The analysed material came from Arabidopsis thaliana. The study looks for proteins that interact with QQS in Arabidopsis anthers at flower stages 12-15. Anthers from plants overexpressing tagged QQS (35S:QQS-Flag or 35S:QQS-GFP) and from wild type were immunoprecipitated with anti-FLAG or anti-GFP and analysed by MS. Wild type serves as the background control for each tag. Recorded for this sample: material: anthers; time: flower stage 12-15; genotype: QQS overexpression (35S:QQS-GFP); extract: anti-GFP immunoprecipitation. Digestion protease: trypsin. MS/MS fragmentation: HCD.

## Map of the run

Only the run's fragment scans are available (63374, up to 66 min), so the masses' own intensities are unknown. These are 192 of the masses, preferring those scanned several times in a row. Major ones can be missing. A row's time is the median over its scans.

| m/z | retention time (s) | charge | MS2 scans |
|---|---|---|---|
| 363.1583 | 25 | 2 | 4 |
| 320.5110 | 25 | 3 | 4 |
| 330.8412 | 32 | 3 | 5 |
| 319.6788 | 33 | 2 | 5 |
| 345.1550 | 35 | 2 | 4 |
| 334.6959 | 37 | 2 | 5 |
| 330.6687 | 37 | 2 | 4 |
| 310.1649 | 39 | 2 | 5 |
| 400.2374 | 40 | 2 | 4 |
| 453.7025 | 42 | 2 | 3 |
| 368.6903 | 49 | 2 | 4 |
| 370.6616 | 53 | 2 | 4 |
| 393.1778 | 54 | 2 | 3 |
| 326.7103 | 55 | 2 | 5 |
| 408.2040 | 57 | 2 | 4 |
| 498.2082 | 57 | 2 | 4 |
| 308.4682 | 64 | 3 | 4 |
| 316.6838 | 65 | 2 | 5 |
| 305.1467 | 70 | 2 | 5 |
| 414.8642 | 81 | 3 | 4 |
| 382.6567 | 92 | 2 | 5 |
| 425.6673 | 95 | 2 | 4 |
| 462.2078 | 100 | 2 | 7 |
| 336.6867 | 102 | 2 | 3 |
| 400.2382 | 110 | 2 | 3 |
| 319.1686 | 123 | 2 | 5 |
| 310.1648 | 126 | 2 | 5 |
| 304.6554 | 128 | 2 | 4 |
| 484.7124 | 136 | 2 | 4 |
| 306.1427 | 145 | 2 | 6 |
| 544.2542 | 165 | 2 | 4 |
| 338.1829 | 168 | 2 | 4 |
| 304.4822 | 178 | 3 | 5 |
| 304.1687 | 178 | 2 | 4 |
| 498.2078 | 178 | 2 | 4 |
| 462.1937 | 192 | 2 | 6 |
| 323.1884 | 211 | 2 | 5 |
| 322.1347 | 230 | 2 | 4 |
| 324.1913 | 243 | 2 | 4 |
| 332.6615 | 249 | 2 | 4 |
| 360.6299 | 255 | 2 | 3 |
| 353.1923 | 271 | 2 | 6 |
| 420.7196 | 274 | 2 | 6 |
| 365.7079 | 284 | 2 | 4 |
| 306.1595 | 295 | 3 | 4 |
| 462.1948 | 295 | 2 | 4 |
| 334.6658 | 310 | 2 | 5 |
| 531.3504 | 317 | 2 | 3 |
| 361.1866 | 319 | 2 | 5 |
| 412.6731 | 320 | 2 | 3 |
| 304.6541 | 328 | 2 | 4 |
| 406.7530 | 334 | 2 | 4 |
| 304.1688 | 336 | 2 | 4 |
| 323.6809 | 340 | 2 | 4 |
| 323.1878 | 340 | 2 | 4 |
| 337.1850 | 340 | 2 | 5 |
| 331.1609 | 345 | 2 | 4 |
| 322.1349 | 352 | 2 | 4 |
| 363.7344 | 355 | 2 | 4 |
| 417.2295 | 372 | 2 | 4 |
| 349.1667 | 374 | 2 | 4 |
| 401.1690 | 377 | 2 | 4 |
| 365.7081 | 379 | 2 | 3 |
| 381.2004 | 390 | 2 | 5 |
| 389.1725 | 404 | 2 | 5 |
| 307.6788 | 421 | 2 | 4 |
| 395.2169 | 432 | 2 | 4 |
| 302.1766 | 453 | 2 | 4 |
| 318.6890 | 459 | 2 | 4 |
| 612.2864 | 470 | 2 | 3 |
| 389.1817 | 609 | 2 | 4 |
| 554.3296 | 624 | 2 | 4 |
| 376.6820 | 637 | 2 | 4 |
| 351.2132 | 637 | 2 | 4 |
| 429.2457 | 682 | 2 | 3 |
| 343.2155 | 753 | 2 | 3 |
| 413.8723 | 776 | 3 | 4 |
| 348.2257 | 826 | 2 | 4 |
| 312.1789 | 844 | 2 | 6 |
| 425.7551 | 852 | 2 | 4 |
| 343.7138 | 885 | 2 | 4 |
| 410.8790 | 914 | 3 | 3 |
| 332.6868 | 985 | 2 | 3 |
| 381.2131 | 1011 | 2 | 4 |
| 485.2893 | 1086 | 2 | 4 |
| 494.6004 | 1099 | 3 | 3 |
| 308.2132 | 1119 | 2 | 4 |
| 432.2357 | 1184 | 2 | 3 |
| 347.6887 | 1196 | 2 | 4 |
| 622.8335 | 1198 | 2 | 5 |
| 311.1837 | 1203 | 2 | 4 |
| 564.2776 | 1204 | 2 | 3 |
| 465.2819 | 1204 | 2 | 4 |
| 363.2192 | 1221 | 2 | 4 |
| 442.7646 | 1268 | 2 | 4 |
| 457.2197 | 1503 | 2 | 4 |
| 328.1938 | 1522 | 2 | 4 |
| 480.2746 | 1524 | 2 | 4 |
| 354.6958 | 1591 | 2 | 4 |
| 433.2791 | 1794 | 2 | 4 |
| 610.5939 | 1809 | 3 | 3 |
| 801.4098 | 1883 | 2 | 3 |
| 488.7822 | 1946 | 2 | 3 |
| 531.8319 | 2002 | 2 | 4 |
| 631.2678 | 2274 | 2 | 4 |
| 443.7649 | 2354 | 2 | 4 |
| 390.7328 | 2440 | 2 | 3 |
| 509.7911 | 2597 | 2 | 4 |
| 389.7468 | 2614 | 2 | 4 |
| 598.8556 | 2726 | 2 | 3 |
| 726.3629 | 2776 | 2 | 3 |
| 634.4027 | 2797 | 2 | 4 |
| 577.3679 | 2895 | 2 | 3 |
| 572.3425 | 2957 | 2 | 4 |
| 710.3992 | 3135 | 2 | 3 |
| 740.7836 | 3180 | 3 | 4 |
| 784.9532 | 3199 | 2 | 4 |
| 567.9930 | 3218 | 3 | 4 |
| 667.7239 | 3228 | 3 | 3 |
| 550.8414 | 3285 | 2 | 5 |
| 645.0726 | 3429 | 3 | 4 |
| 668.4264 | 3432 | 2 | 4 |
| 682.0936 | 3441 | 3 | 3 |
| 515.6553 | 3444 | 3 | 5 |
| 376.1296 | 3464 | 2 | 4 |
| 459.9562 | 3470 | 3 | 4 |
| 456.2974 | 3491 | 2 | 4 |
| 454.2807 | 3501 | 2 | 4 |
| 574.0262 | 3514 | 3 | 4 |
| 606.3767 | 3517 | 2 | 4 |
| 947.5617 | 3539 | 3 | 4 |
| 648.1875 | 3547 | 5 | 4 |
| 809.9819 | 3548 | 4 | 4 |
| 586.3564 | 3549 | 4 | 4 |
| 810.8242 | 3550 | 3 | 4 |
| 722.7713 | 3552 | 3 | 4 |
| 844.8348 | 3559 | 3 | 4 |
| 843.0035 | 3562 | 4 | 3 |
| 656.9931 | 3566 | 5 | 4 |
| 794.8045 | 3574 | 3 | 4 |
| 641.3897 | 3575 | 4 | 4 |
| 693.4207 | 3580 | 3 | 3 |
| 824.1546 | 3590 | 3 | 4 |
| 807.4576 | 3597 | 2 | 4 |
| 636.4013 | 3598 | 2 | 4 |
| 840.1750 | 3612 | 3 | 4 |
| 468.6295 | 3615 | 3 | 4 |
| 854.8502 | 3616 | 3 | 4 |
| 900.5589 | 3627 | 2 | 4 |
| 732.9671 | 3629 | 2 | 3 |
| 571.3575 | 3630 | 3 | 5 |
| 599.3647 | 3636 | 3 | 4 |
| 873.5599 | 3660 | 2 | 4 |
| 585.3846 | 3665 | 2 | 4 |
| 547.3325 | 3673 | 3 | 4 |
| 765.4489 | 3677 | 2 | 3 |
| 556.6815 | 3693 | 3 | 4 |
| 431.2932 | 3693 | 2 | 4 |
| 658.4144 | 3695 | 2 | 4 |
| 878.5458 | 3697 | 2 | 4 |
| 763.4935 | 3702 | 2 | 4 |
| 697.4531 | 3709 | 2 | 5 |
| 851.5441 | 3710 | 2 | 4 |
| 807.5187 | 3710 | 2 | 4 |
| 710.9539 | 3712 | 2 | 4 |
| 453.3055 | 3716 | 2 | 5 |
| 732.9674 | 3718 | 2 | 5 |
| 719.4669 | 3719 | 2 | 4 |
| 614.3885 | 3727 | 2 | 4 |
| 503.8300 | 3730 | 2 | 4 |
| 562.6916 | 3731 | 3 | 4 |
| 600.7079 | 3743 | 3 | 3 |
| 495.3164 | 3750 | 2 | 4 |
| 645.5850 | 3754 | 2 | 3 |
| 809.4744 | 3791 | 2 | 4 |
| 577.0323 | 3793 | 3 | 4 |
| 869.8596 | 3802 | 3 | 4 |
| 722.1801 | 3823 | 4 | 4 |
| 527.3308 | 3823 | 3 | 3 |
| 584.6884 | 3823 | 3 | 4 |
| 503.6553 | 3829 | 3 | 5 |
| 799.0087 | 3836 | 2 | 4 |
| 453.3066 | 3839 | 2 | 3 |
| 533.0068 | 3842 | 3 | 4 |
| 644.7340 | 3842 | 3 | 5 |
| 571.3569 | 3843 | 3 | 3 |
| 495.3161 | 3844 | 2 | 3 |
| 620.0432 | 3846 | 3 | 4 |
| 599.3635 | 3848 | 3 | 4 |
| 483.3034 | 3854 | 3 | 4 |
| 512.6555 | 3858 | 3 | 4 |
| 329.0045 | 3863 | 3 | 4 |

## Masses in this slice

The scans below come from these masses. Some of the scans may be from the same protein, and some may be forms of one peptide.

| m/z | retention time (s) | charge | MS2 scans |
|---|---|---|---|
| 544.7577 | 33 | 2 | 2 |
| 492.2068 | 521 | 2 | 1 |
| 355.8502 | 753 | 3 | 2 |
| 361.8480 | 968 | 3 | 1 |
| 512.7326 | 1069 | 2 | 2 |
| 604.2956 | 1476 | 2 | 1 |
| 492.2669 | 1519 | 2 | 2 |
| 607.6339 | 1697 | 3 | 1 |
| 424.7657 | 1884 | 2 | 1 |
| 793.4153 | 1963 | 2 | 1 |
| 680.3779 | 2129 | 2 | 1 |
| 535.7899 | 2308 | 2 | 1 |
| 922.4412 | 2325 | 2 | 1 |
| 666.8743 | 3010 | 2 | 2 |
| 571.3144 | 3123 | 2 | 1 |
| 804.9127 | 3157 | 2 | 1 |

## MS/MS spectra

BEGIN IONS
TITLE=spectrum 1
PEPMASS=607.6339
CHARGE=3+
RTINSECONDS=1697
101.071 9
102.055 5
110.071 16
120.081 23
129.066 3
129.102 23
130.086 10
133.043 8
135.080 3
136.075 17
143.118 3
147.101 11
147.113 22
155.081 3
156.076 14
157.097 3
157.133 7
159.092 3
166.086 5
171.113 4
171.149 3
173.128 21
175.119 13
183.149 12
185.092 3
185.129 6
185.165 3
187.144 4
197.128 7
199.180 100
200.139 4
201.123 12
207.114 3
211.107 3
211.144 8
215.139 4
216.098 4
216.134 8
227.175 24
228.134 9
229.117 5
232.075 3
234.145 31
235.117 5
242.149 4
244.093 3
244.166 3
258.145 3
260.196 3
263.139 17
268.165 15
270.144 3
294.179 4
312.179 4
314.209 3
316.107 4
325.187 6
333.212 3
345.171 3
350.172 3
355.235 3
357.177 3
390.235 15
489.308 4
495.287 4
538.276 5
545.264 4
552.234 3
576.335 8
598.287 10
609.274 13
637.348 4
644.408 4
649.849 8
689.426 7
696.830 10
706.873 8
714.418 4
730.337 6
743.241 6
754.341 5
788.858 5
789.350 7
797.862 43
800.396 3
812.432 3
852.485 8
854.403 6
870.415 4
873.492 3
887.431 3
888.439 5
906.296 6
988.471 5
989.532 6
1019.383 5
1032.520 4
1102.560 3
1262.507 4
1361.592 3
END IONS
Proposed sequence: LISDC[+57.0215]NEHYLSVGVSK
Match confidence: 99%
Other contenders: none found
From: Transcription elongation factor SPT6 homolog (SPT6, A8MS85)
Peaks accounted for: 199.180 is a2, 797.862 is y14++, 234.145 is y2, 227.175 is b2, 129.102 is y1-H2O, 147.113 is y1, 173.128 is int(IS-CO), 136.075 is imm. Y, 110.071 is imm. H, 390.235 is y4, 201.123 is int(IS), 130.086 is y1-NH3, 696.830 is y12++, 133.043 is imm. C(cam), 216.134 is y2-H2O, 576.335 is y6, 852.485 is y8, 789.350 is y14-NH3++, 689.426 is y7, 989.532 is y9, 854.403 is y15++, 788.858 is y14-H2O++, 754.341 is y13++, 102.055 is imm. E, 216.098 is int(NE-CO), 489.308 is y5, 314.209 is b3, 333.212 is y3, 244.093 is int(NE), 157.097 is int(VG)

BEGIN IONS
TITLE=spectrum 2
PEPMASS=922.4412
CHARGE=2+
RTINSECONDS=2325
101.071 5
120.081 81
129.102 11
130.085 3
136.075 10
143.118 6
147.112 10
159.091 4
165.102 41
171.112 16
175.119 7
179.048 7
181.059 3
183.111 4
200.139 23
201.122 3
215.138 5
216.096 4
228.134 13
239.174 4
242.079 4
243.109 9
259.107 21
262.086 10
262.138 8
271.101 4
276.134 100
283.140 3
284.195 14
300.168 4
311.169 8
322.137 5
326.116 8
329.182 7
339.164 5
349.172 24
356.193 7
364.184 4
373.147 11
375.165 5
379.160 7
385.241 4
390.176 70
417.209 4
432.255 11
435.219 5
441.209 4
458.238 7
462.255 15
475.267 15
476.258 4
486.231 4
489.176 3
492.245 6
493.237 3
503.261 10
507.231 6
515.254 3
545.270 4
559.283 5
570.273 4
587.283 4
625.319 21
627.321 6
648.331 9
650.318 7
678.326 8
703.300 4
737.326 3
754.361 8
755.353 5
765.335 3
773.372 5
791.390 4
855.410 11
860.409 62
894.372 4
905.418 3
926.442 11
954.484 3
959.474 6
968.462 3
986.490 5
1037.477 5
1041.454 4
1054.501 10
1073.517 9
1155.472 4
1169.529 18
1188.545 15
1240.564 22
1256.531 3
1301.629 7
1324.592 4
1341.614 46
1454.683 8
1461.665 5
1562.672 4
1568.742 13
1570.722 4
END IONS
Proposed sequence: FQNITADQATEYLSDK
Match confidence: 99%
Other contenders: none found
From: Transcription elongation factor SPT6 homolog (SPT6, A8MS85)
Peaks accounted for: 276.134 is b2, 120.081 is imm. F, 390.176 is b3, 1341.614 is y12, 349.172 is y3, 200.139 is int(NI-CO), 1240.564 is y11, 625.319 is y5, 259.107 is b2-NH3, 1169.529 is y10, 475.267 is a4, 462.255 is y4, 1568.742 is y14, 228.134 is int(NI), 926.442 is y8, 855.410 is y7, 373.147 is b3-NH3, 129.102 is y1-H2O, 1054.501 is y9, 503.261 is b4, 136.075 is imm. Y, 147.112 is y1, 243.109 is int(QN), 311.169 is int(NIT-H2O), 754.361 is y6, 1454.683 is y13, 262.138 is y2, 356.193 is int(QNI), 329.182 is int(NIT), 1037.477 is y9-NH3, 101.071 is imm. Q, 215.138 is int(IT), 486.231 is b4-NH3, 1324.592 is y12-NH3, 587.283 is b5-NH3, 364.184 is int(YLS), 183.111 is int(LS-H2O), 130.085 is y1-NH3, 201.122 is int(LS), 737.326 is y6-NH3

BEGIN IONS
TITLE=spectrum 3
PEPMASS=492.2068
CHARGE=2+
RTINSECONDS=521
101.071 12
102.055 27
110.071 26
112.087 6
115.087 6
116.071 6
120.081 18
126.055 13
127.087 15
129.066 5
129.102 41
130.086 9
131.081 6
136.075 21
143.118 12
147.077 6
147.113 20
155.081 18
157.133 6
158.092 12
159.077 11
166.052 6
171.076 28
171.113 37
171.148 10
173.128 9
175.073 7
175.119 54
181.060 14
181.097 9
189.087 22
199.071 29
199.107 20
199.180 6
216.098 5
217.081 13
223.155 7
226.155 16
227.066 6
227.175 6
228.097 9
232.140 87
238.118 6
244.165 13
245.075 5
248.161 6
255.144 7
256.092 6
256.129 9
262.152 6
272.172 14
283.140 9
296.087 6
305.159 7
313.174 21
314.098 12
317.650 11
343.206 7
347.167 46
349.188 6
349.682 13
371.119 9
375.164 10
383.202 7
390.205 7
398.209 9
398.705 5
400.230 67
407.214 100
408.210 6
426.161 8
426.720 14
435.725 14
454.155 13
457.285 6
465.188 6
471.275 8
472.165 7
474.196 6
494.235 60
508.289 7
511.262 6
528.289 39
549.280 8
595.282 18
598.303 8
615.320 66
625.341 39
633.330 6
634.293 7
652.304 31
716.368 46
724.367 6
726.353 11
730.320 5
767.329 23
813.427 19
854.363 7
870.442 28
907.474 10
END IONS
Proposed sequence: ESDGTFDGR
Match confidence: 99%
Other contenders: none found
From: Transcription elongation factor SPT6 homolog (SPT6, A8MS85)
Peaks accounted for: 232.140 is y2, 494.235 is y4, 175.119 is y1, 347.167 is y3, 652.304 is y6, 199.071 is b2-H2O, 102.055 is a1, 767.329 is y7, 189.087 is a2, 120.081 is imm. F, 595.282 is y5, 217.081 is b2, 158.092 is y1-NH3, 314.098 is b3-H2O, 317.650 is y6-H2O++, 375.164 is y7-H2O++, 371.119 is b4-H2O, 634.293 is y6-H2O, 472.165 is b5-H2O, 854.363 is y8, 112.087 is imm. R-NH3

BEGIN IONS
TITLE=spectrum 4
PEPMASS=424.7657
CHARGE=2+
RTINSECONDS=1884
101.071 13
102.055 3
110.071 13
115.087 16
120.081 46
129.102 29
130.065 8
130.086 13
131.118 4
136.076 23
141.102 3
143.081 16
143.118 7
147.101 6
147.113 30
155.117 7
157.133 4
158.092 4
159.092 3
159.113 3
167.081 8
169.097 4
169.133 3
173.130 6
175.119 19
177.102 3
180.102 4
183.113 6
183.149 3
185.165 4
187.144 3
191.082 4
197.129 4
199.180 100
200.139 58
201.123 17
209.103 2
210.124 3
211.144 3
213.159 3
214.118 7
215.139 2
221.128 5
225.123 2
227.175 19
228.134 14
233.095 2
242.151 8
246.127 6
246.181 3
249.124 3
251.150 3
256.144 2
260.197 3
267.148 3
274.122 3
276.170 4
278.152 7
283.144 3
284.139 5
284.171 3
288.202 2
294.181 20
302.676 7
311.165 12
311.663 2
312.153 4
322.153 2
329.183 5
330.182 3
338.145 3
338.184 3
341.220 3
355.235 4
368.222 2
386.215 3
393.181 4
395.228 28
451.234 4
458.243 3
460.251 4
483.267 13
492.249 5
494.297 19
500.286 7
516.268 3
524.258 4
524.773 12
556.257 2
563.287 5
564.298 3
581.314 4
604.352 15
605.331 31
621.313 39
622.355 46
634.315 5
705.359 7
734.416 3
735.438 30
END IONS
Proposed sequence: LLQVTFK
Match confidence: 99%
Other contenders: none found
From: Transcription elongation factor SPT6 homolog (SPT6, A8MS85) (or a close relative)
Peaks accounted for: 199.180 is a2, 200.139 is int(QV-CO), 120.081 is imm. F, 622.355 is y5, 605.331 is y5-NH3, 147.113 is y1, 735.438 is y6, 129.102 is y1-H2O, 395.228 is y3, 294.181 is y2, 227.175 is b2, 494.297 is y4, 201.123 is int(VT), 228.134 is int(QV), 101.071 is imm. Q, 130.086 is y1-NH3, 242.151 is int(LQ), 302.676 is y5-H2O++, 183.113 is int(VT-H2O), 173.130 is int(VT-CO), 329.183 is int(QVT), 221.128 is int(TF-CO), 276.170 is y2-H2O, 355.235 is b3, 249.124 is int(TF), 341.220 is int(LQV), 368.222 is y6++

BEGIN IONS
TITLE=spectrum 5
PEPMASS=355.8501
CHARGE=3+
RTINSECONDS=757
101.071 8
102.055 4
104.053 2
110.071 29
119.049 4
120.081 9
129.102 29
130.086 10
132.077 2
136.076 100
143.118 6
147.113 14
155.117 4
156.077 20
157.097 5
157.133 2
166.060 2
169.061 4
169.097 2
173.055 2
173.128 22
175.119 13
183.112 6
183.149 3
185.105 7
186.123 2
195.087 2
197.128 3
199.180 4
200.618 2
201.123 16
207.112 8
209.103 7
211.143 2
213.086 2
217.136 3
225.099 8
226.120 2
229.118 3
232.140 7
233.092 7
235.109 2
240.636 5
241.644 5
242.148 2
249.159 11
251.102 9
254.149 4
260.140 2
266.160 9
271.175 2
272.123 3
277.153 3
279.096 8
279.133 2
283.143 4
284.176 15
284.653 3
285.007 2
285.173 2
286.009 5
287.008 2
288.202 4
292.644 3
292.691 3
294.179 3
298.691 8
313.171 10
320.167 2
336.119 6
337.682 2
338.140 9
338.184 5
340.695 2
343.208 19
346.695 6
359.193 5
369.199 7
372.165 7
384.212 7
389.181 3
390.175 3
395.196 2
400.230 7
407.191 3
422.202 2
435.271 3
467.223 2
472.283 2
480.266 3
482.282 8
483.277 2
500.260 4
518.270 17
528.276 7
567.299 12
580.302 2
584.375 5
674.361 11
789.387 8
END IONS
Proposed sequence: IYDGVYAHK
Match confidence: 99%
Other contenders: none found
From: Transcription elongation factor SPT6 homolog (SPT6, A8MS85)
Peaks accounted for: 136.076 is imm. Y, 129.102 is y1-H2O, 110.071 is imm. H, 518.270 is y4, 284.176 is y2, 147.113 is y1, 674.361 is y6, 249.159 is a2, 130.086 is y1-NH3, 266.160 is y2-H2O, 789.387 is y7, 372.165 is int(YAH), 336.119 is int(YDG), 338.184 is y3-NH3, 500.260 is y4-H2O, 272.123 is int(DGV), 277.153 is b2, 395.196 is y7++, 337.682 is y6++

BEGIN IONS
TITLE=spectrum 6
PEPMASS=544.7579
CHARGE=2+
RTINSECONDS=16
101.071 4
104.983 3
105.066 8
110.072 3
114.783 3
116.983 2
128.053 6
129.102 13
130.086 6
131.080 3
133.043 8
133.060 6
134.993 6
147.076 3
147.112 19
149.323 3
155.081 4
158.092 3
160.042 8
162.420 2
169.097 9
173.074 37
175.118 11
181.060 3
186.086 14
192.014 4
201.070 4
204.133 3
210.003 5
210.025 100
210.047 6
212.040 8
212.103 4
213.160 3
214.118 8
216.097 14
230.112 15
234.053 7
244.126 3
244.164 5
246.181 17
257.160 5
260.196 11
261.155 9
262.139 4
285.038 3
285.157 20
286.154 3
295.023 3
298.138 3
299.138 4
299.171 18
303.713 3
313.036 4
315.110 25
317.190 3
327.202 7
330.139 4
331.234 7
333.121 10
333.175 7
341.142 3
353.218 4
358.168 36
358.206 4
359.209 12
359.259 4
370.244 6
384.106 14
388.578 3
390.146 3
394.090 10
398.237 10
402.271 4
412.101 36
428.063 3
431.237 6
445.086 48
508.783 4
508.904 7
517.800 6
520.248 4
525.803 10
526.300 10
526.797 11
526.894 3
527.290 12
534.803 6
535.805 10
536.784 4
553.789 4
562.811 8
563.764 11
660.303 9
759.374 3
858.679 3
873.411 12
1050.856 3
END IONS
Proposed sequence: SQNVNDQQR
Match confidence: 90%
Other contenders: none found
From: Transcription elongation factor SPT6 homolog (SPT6, A8MS85)
Peaks accounted for: 216.097 is b2, 873.411 is y7, 175.118 is y1, 660.303 is y5, 431.237 is y3, 101.071 is imm. Q, 330.139 is b3, 286.154 is y2-NH3, 158.092 is y1-NH3, 759.374 is y6

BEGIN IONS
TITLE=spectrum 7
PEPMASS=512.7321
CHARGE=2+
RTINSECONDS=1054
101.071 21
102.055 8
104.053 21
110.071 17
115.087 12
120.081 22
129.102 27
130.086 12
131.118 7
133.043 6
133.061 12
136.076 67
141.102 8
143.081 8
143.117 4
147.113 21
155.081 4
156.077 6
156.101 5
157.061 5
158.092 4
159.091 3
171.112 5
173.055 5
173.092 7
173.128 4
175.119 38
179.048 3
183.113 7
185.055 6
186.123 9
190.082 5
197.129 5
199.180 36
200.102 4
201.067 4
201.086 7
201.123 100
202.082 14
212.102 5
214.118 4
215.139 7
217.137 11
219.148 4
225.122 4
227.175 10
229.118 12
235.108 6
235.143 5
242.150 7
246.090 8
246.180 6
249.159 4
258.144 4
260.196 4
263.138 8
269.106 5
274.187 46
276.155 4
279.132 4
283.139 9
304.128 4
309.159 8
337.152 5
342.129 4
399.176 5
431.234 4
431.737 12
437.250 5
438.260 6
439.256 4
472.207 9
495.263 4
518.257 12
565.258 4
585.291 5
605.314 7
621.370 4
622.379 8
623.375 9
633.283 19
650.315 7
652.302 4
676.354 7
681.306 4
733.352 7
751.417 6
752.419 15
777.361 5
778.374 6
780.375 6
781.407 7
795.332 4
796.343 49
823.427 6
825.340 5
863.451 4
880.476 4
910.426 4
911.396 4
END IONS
Proposed sequence: DIYDEDVR
Match confidence: 98%
Other contenders: none found
From: Transcription elongation factor SPT6 homolog (SPT6, A8MS85)
Peaks accounted for: 201.123 is a2, 136.076 is imm. Y, 796.343 is y6, 274.187 is y2, 175.119 is y1, 633.283 is y5, 229.118 is b2, 518.257 is y4, 102.055 is imm. E, 158.092 is y1-NH3

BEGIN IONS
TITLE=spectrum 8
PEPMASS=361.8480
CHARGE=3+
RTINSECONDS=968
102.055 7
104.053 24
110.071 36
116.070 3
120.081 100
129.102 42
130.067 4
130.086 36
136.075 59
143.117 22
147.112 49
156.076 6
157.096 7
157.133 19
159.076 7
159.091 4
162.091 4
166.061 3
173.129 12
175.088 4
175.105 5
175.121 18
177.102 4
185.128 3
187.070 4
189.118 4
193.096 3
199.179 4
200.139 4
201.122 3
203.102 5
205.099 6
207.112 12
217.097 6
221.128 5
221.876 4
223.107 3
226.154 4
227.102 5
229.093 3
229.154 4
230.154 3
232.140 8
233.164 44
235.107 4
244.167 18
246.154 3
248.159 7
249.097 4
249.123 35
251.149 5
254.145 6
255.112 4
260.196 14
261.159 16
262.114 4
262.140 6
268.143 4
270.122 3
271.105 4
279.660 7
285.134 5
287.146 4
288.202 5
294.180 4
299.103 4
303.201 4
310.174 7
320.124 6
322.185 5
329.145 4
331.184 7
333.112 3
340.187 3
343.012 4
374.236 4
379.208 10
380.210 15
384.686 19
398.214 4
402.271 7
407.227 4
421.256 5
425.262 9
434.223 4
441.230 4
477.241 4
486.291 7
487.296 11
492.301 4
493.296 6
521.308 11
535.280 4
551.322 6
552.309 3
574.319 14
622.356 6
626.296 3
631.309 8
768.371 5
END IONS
Proposed sequence: MALHGYYTK
Match confidence: 95%
Other contenders: none found
From: Transcription elongation factor SPT6 homolog (SPT6, A8MS85)
Peaks accounted for: 136.075 is imm. Y, 147.112 is y1, 129.102 is y1-H2O, 110.071 is imm. H, 130.086 is y1-NH3, 104.053 is imm. M, 384.686 is y6++, 379.208 is int(ALHG), 631.309 is y5, 248.159 is y2, 768.371 is y6, 322.185 is int(ALH), 175.088 is a2, 441.230 is y7++, 116.070 is y2-NH3++

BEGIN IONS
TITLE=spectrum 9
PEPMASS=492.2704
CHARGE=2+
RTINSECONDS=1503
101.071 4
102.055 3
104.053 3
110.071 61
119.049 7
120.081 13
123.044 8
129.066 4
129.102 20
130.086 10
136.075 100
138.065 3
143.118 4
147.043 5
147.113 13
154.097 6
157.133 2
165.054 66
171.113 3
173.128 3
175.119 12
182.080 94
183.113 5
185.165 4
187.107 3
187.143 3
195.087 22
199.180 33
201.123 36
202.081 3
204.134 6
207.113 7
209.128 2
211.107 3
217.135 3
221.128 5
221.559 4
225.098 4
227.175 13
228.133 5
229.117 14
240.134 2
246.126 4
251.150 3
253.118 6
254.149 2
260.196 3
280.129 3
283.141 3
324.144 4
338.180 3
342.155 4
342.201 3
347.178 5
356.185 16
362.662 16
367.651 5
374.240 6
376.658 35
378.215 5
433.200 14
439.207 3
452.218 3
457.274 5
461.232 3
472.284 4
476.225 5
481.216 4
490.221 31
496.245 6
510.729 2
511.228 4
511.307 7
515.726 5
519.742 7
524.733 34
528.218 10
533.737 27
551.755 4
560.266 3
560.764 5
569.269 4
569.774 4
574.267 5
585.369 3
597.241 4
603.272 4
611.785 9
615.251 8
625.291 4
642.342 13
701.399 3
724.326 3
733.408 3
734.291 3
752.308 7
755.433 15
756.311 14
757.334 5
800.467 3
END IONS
Proposed sequence: DLIMHGLGK
Match confidence: 98%
Other contenders: none found
From: Transcription elongation factor SPT6 homolog (SPT6, A8MS85)
Peaks accounted for: 110.071 is imm. H, 201.123 is a2, 129.102 is y1-H2O, 229.117 is b2, 642.342 is y6, 147.113 is y1, 130.086 is y1-NH3, 374.240 is y4, 204.134 is y2, 378.215 is y7++, 342.201 is b3, 211.107 is b2-H2O, 187.107 is y2-NH3, 104.053 is imm. M

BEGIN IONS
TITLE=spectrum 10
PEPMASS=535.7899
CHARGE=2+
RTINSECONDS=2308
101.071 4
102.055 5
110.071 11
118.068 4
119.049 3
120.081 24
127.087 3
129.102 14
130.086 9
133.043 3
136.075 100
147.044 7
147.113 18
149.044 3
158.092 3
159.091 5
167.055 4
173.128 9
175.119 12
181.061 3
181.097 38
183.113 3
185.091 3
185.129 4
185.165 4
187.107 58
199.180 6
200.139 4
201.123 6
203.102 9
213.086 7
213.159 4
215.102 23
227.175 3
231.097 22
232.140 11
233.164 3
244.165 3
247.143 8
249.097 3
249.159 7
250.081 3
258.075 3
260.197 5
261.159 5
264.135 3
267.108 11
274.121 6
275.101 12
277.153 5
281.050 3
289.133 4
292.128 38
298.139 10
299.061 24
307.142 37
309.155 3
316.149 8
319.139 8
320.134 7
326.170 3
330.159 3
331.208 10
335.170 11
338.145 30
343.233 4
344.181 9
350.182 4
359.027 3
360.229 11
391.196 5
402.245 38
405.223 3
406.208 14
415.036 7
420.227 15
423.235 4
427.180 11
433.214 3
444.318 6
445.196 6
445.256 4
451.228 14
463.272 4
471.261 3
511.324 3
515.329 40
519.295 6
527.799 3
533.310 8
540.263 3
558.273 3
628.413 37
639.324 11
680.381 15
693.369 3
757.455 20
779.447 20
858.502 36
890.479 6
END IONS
Proposed sequence: YQVFLIC[+57.0215]K
Match confidence: 99%
Other contenders: none found
From: Transcription elongation factor SPT6 homolog (SPT6, A8MS85)
Peaks accounted for: 136.075 is imm. Y, 292.128 is b2, 307.142 is y2, 120.081 is imm. F, 779.447 is y6, 147.113 is y1, 680.381 is y5, 420.227 is y3, 129.102 is y1-H2O, 275.101 is b2-NH3, 360.229 is int(VFL), 130.086 is y1-NH3, 533.310 is y4, 890.479 is y7-NH3, 274.121 is b2-H2O, 391.196 is b3, 289.133 is y2-H2O, 101.071 is imm. Q, 133.043 is imm. C(cam), 264.135 is a2

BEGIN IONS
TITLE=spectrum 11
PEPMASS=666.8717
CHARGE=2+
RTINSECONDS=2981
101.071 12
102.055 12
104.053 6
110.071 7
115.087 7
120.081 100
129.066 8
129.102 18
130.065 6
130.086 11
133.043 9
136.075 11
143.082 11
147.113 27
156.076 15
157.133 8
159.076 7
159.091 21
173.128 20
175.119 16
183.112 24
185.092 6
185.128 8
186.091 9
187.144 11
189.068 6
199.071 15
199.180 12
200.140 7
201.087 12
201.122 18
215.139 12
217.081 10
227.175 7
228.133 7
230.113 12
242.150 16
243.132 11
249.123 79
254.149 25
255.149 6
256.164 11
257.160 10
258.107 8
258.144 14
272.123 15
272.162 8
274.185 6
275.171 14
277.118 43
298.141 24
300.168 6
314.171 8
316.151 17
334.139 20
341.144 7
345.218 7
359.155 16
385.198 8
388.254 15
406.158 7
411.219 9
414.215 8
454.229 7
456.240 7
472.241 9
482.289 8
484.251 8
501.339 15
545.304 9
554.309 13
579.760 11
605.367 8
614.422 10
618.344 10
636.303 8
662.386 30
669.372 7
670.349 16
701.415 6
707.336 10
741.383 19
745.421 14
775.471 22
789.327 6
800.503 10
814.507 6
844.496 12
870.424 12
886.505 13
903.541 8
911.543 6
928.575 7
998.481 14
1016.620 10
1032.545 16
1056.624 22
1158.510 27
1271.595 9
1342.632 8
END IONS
Proposed sequence: FEGAQWLLIQK
Match confidence: 99%
Other contenders: none found
From: Transcription elongation factor SPT6 homolog (SPT6, A8MS85)
Peaks accounted for: 120.081 is imm. F, 249.123 is a2, 277.118 is b2, 147.113 is y1, 1056.624 is y9, 159.091 is imm. W, 334.139 is b3, 129.102 is y1-H2O, 501.339 is y4, 388.254 is y3, 275.171 is y2, 258.144 is y2-NH3, 101.071 is imm. Q, 102.055 is imm. E, 130.086 is y1-NH3, 614.422 is y5, 800.503 is y6, 257.160 is y2-H2O, 258.107 is int(EGA), 911.543 is y7-NH3
Probable second peptide in the scan: ISAAEIAAIC[+57.0215]QEAGMHAVR [z=3] - 175.119 is y1, 201.122 is b2, 272.162 is b3, 274.185 is y2, 472.241 is b5, 670.349 is y6, 741.383 is y7, 870.424 is y8, 998.481 is y9, 1158.510 is y10, 1271.595 is y11, 1342.632 is y12

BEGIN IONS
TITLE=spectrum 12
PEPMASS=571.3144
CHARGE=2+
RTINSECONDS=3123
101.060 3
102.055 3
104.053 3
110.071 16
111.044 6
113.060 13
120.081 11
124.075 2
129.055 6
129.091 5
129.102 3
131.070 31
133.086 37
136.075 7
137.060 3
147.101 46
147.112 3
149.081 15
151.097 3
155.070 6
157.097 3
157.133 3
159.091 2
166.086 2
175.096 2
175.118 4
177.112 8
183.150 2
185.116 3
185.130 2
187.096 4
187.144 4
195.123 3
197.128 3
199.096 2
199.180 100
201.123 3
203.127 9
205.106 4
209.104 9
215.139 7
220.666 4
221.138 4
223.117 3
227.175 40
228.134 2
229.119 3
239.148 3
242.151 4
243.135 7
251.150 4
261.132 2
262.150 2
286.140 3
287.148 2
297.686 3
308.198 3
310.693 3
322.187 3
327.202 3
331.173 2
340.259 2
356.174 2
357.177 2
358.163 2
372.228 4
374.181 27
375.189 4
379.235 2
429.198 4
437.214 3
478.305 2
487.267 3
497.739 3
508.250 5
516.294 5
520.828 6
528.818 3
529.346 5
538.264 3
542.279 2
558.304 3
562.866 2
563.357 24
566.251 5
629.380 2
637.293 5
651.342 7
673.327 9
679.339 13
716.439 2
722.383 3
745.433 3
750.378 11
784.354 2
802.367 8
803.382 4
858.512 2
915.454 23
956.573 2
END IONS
Proposed sequence: LILEDALHAF
Match confidence: 99%
Other contenders: none found
From: Transcription elongation factor SPT6 homolog (SPT6, A8MS85)
Peaks accounted for: 199.180 is a2, 227.175 is b2, 374.181 is y3, 915.454 is y8, 110.071 is imm. H, 120.081 is imm. F, 673.327 is y6, 802.367 is y7, 429.198 is int(LEDA), 322.187 is int(ALH), 487.267 is y4, 558.304 is y5, 437.214 is int(DALH), 102.055 is imm. E, 784.354 is y7-H2O, 166.086 is y1, 358.163 is int(LED), 340.259 is b3

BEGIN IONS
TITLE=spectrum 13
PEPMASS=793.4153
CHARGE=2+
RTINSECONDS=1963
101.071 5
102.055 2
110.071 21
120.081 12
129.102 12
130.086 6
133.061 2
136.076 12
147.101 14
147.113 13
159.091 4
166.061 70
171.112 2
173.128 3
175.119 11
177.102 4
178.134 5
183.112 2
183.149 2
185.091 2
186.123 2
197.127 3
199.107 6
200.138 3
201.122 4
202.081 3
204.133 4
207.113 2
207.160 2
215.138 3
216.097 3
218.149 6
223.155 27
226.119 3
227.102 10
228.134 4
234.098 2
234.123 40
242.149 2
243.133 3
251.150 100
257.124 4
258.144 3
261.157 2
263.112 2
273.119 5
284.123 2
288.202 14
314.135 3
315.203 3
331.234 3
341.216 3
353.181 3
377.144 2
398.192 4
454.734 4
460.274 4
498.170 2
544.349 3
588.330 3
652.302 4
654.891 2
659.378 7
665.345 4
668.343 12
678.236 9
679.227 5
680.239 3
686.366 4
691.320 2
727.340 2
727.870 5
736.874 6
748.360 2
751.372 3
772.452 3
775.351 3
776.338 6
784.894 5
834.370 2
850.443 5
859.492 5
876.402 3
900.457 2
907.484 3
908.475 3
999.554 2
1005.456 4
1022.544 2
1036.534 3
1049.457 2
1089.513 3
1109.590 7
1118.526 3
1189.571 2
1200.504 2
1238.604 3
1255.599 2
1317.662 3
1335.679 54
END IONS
Proposed sequence: IHPESYSLAQELAK
Match confidence: 99%
Other contenders: none found
From: Transcription elongation factor SPT6 homolog (SPT6, A8MS85)
Peaks accounted for: 251.150 is b2, 1335.679 is y12, 223.155 is a2, 110.071 is imm. H, 147.113 is y1, 129.102 is y1-H2O, 136.076 is imm. Y, 668.343 is y12++, 227.102 is int(PE), 1109.590 is y10, 659.378 is y6, 218.149 is y2, 736.874 is y13++, 130.086 is y1-NH3, 199.107 is int(PE-CO), 101.071 is imm. Q, 727.870 is y13-H2O++, 859.492 is y8, 784.894 is precursor-NH3++, 460.274 is y4, 201.122 is y2-NH3, 1238.604 is y11, 314.135 is int(PES), 200.138 is y2-H2O, 588.330 is y5, 215.138 is int(EL-CO), 331.234 is y3, 1317.662 is y12-H2O, 772.452 is y7, 243.133 is int(EL), 1022.544 is y9, 1255.599 is b11, 727.340 is b6, 102.055 is imm. E

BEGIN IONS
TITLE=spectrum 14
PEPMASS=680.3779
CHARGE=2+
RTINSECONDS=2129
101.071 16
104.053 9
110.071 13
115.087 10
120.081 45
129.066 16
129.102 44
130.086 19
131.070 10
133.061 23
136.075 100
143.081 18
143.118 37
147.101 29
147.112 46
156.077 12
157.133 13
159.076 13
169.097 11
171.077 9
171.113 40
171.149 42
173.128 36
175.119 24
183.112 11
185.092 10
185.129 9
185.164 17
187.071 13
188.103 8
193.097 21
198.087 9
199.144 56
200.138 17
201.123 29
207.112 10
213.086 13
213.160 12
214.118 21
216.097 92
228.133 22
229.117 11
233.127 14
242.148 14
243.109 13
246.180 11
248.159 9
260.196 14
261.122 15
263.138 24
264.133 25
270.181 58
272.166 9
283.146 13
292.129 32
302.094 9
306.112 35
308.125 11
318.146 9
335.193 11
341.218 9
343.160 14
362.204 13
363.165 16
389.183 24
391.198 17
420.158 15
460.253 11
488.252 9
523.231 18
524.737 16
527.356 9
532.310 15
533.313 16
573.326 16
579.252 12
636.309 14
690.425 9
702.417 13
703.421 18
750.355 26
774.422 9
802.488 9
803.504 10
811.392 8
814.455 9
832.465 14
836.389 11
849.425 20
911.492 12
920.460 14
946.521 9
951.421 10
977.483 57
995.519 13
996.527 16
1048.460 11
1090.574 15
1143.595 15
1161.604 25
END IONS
Proposed sequence: VVALGAVNLSC[+57.0215]TR
Match confidence: 99%
Other contenders: none found
From: Transcription elongation factor SPT6 homolog (SPT6, A8MS85)
Peaks accounted for: 270.181 is b3, 977.483 is y9, 199.144 is b2, 171.149 is a2, 750.355 is y6, 1161.604 is y11, 175.119 is y1, 849.425 is y7, 523.231 is y4, 1143.595 is y11-H2O, 1090.574 is y10, 636.309 is y5, 920.460 is y8

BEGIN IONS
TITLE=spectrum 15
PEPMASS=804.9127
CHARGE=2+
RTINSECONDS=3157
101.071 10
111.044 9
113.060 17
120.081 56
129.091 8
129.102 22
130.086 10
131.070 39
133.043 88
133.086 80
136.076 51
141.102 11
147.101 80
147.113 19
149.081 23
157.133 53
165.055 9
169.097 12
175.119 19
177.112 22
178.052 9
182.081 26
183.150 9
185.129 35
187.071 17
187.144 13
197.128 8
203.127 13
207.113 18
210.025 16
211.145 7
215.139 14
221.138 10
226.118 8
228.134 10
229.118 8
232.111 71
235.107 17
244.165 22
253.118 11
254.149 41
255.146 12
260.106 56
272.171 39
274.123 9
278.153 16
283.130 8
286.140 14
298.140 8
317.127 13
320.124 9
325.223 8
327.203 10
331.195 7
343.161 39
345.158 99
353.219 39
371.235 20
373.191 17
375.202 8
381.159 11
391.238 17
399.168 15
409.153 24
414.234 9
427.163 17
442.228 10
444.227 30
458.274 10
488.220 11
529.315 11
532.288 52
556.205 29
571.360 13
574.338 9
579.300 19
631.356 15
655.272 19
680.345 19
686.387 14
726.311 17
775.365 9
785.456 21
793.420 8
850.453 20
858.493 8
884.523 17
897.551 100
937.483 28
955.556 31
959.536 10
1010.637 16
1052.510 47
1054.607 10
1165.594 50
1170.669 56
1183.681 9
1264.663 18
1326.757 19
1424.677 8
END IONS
Proposed sequence: AIC[+57.0215]VLDSGLTGMLMK
Match confidence: 99%
Other contenders: none found
From: Transcription elongation factor SPT6 homolog (SPT6, A8MS85)
Peaks accounted for: 345.158 is b3, 133.043 is imm. C(cam), 157.133 is a2, 1165.594 is y11, 1052.510 is y10, 185.129 is b2, 444.227 is b4, 937.483 is y9, 129.102 is y1-H2O, 850.453 is y8, 147.113 is y1, 579.300 is y5, 680.345 is y6, 1264.663 is y12, 373.191 is int(IC[+57.0215]V), 391.238 is y3, 278.153 is y2, 488.220 is int(C[+57.0215]VLD), 130.086 is y1-NH3

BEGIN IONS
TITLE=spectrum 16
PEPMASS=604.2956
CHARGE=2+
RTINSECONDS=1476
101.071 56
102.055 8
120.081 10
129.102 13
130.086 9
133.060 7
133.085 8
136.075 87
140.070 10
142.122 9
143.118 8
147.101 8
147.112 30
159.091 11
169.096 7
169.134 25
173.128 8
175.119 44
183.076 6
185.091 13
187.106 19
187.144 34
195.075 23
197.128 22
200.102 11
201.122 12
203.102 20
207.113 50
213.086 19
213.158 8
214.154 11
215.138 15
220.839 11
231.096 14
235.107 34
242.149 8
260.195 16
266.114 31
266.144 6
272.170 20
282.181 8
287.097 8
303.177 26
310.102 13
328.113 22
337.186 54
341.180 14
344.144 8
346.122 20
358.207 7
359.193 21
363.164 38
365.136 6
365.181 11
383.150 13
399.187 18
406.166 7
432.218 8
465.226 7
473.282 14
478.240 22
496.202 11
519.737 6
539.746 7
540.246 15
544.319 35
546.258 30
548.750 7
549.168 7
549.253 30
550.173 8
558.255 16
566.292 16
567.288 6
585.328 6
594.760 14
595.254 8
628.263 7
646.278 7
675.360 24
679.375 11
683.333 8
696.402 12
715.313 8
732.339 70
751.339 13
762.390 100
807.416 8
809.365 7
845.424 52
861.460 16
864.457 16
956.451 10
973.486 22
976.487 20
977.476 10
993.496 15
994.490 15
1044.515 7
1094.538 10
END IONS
Proposed sequence: YAQLWNEQR
Match confidence: 99%
Other contenders: none found
From: Transcription elongation factor SPT6 homolog (SPT6, A8MS85) (or a close relative)
Peaks accounted for: 136.075 is imm. Y, 732.339 is y5, 101.071 is imm. Q, 845.424 is y6, 207.113 is a2, 175.119 is y1, 363.164 is b3, 235.107 is b2, 546.258 is y4, 303.177 is y2, 478.240 is y7-H2O++, 973.486 is y7, 159.091 is imm. W, 956.451 is y7-NH3, 432.218 is y3, 715.313 is y5-NH3, 102.055 is imm. E, 1044.515 is y8

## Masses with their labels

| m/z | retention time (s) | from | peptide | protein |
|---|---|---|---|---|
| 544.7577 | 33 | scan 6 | SQNVNDQQR | SPT6 |
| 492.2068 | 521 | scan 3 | ESDGTFDGR | SPT6 |
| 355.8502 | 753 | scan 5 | IYDGVYAHK | SPT6 |
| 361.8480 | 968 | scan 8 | MALHGYYTK | SPT6 |
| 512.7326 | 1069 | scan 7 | DIYDEDVR | SPT6 |
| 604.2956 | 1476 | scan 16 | YAQLWNEQR | SPT6 (or a close relative) |
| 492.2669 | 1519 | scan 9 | DLIMHGLGK | SPT6 |
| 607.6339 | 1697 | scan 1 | LISDC[+57.0215]NEHYLSVGVSK | SPT6 |
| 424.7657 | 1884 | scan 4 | LLQVTFK | SPT6 (or a close relative) |
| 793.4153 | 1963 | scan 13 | IHPESYSLAQELAK | SPT6 |
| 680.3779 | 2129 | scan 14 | VVALGAVNLSC[+57.0215]TR | SPT6 |
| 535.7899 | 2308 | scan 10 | YQVFLIC[+57.0215]K | SPT6 |
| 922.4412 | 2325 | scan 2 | FQNITADQATEYLSDK | SPT6 |
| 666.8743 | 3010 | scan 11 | FEGAQWLLIQK | SPT6 |
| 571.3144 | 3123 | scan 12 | LILEDALHAF | SPT6 |
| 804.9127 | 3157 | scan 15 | AIC[+57.0215]VLDSGLTGMLMK | SPT6 |

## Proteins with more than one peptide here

- Scans 1, 2, 3, 4, 5, 6, 7, 8, 9, 10, 11, 12, 13, 14, 15 and 16: 16 peptides of Transcription elongation factor SPT6 homolog (SPT6, A8MS85). These scans cover residues 309-317, 395-403, 597-607, 613-619, 628-652, 654-663, 754-762, 781-793, 955-963, 996-1017, 1118-1132, 1167-1174, 1228-1243 and 1266-1274 of its 1647 residues. 2 of the peptides could also come from a close relative.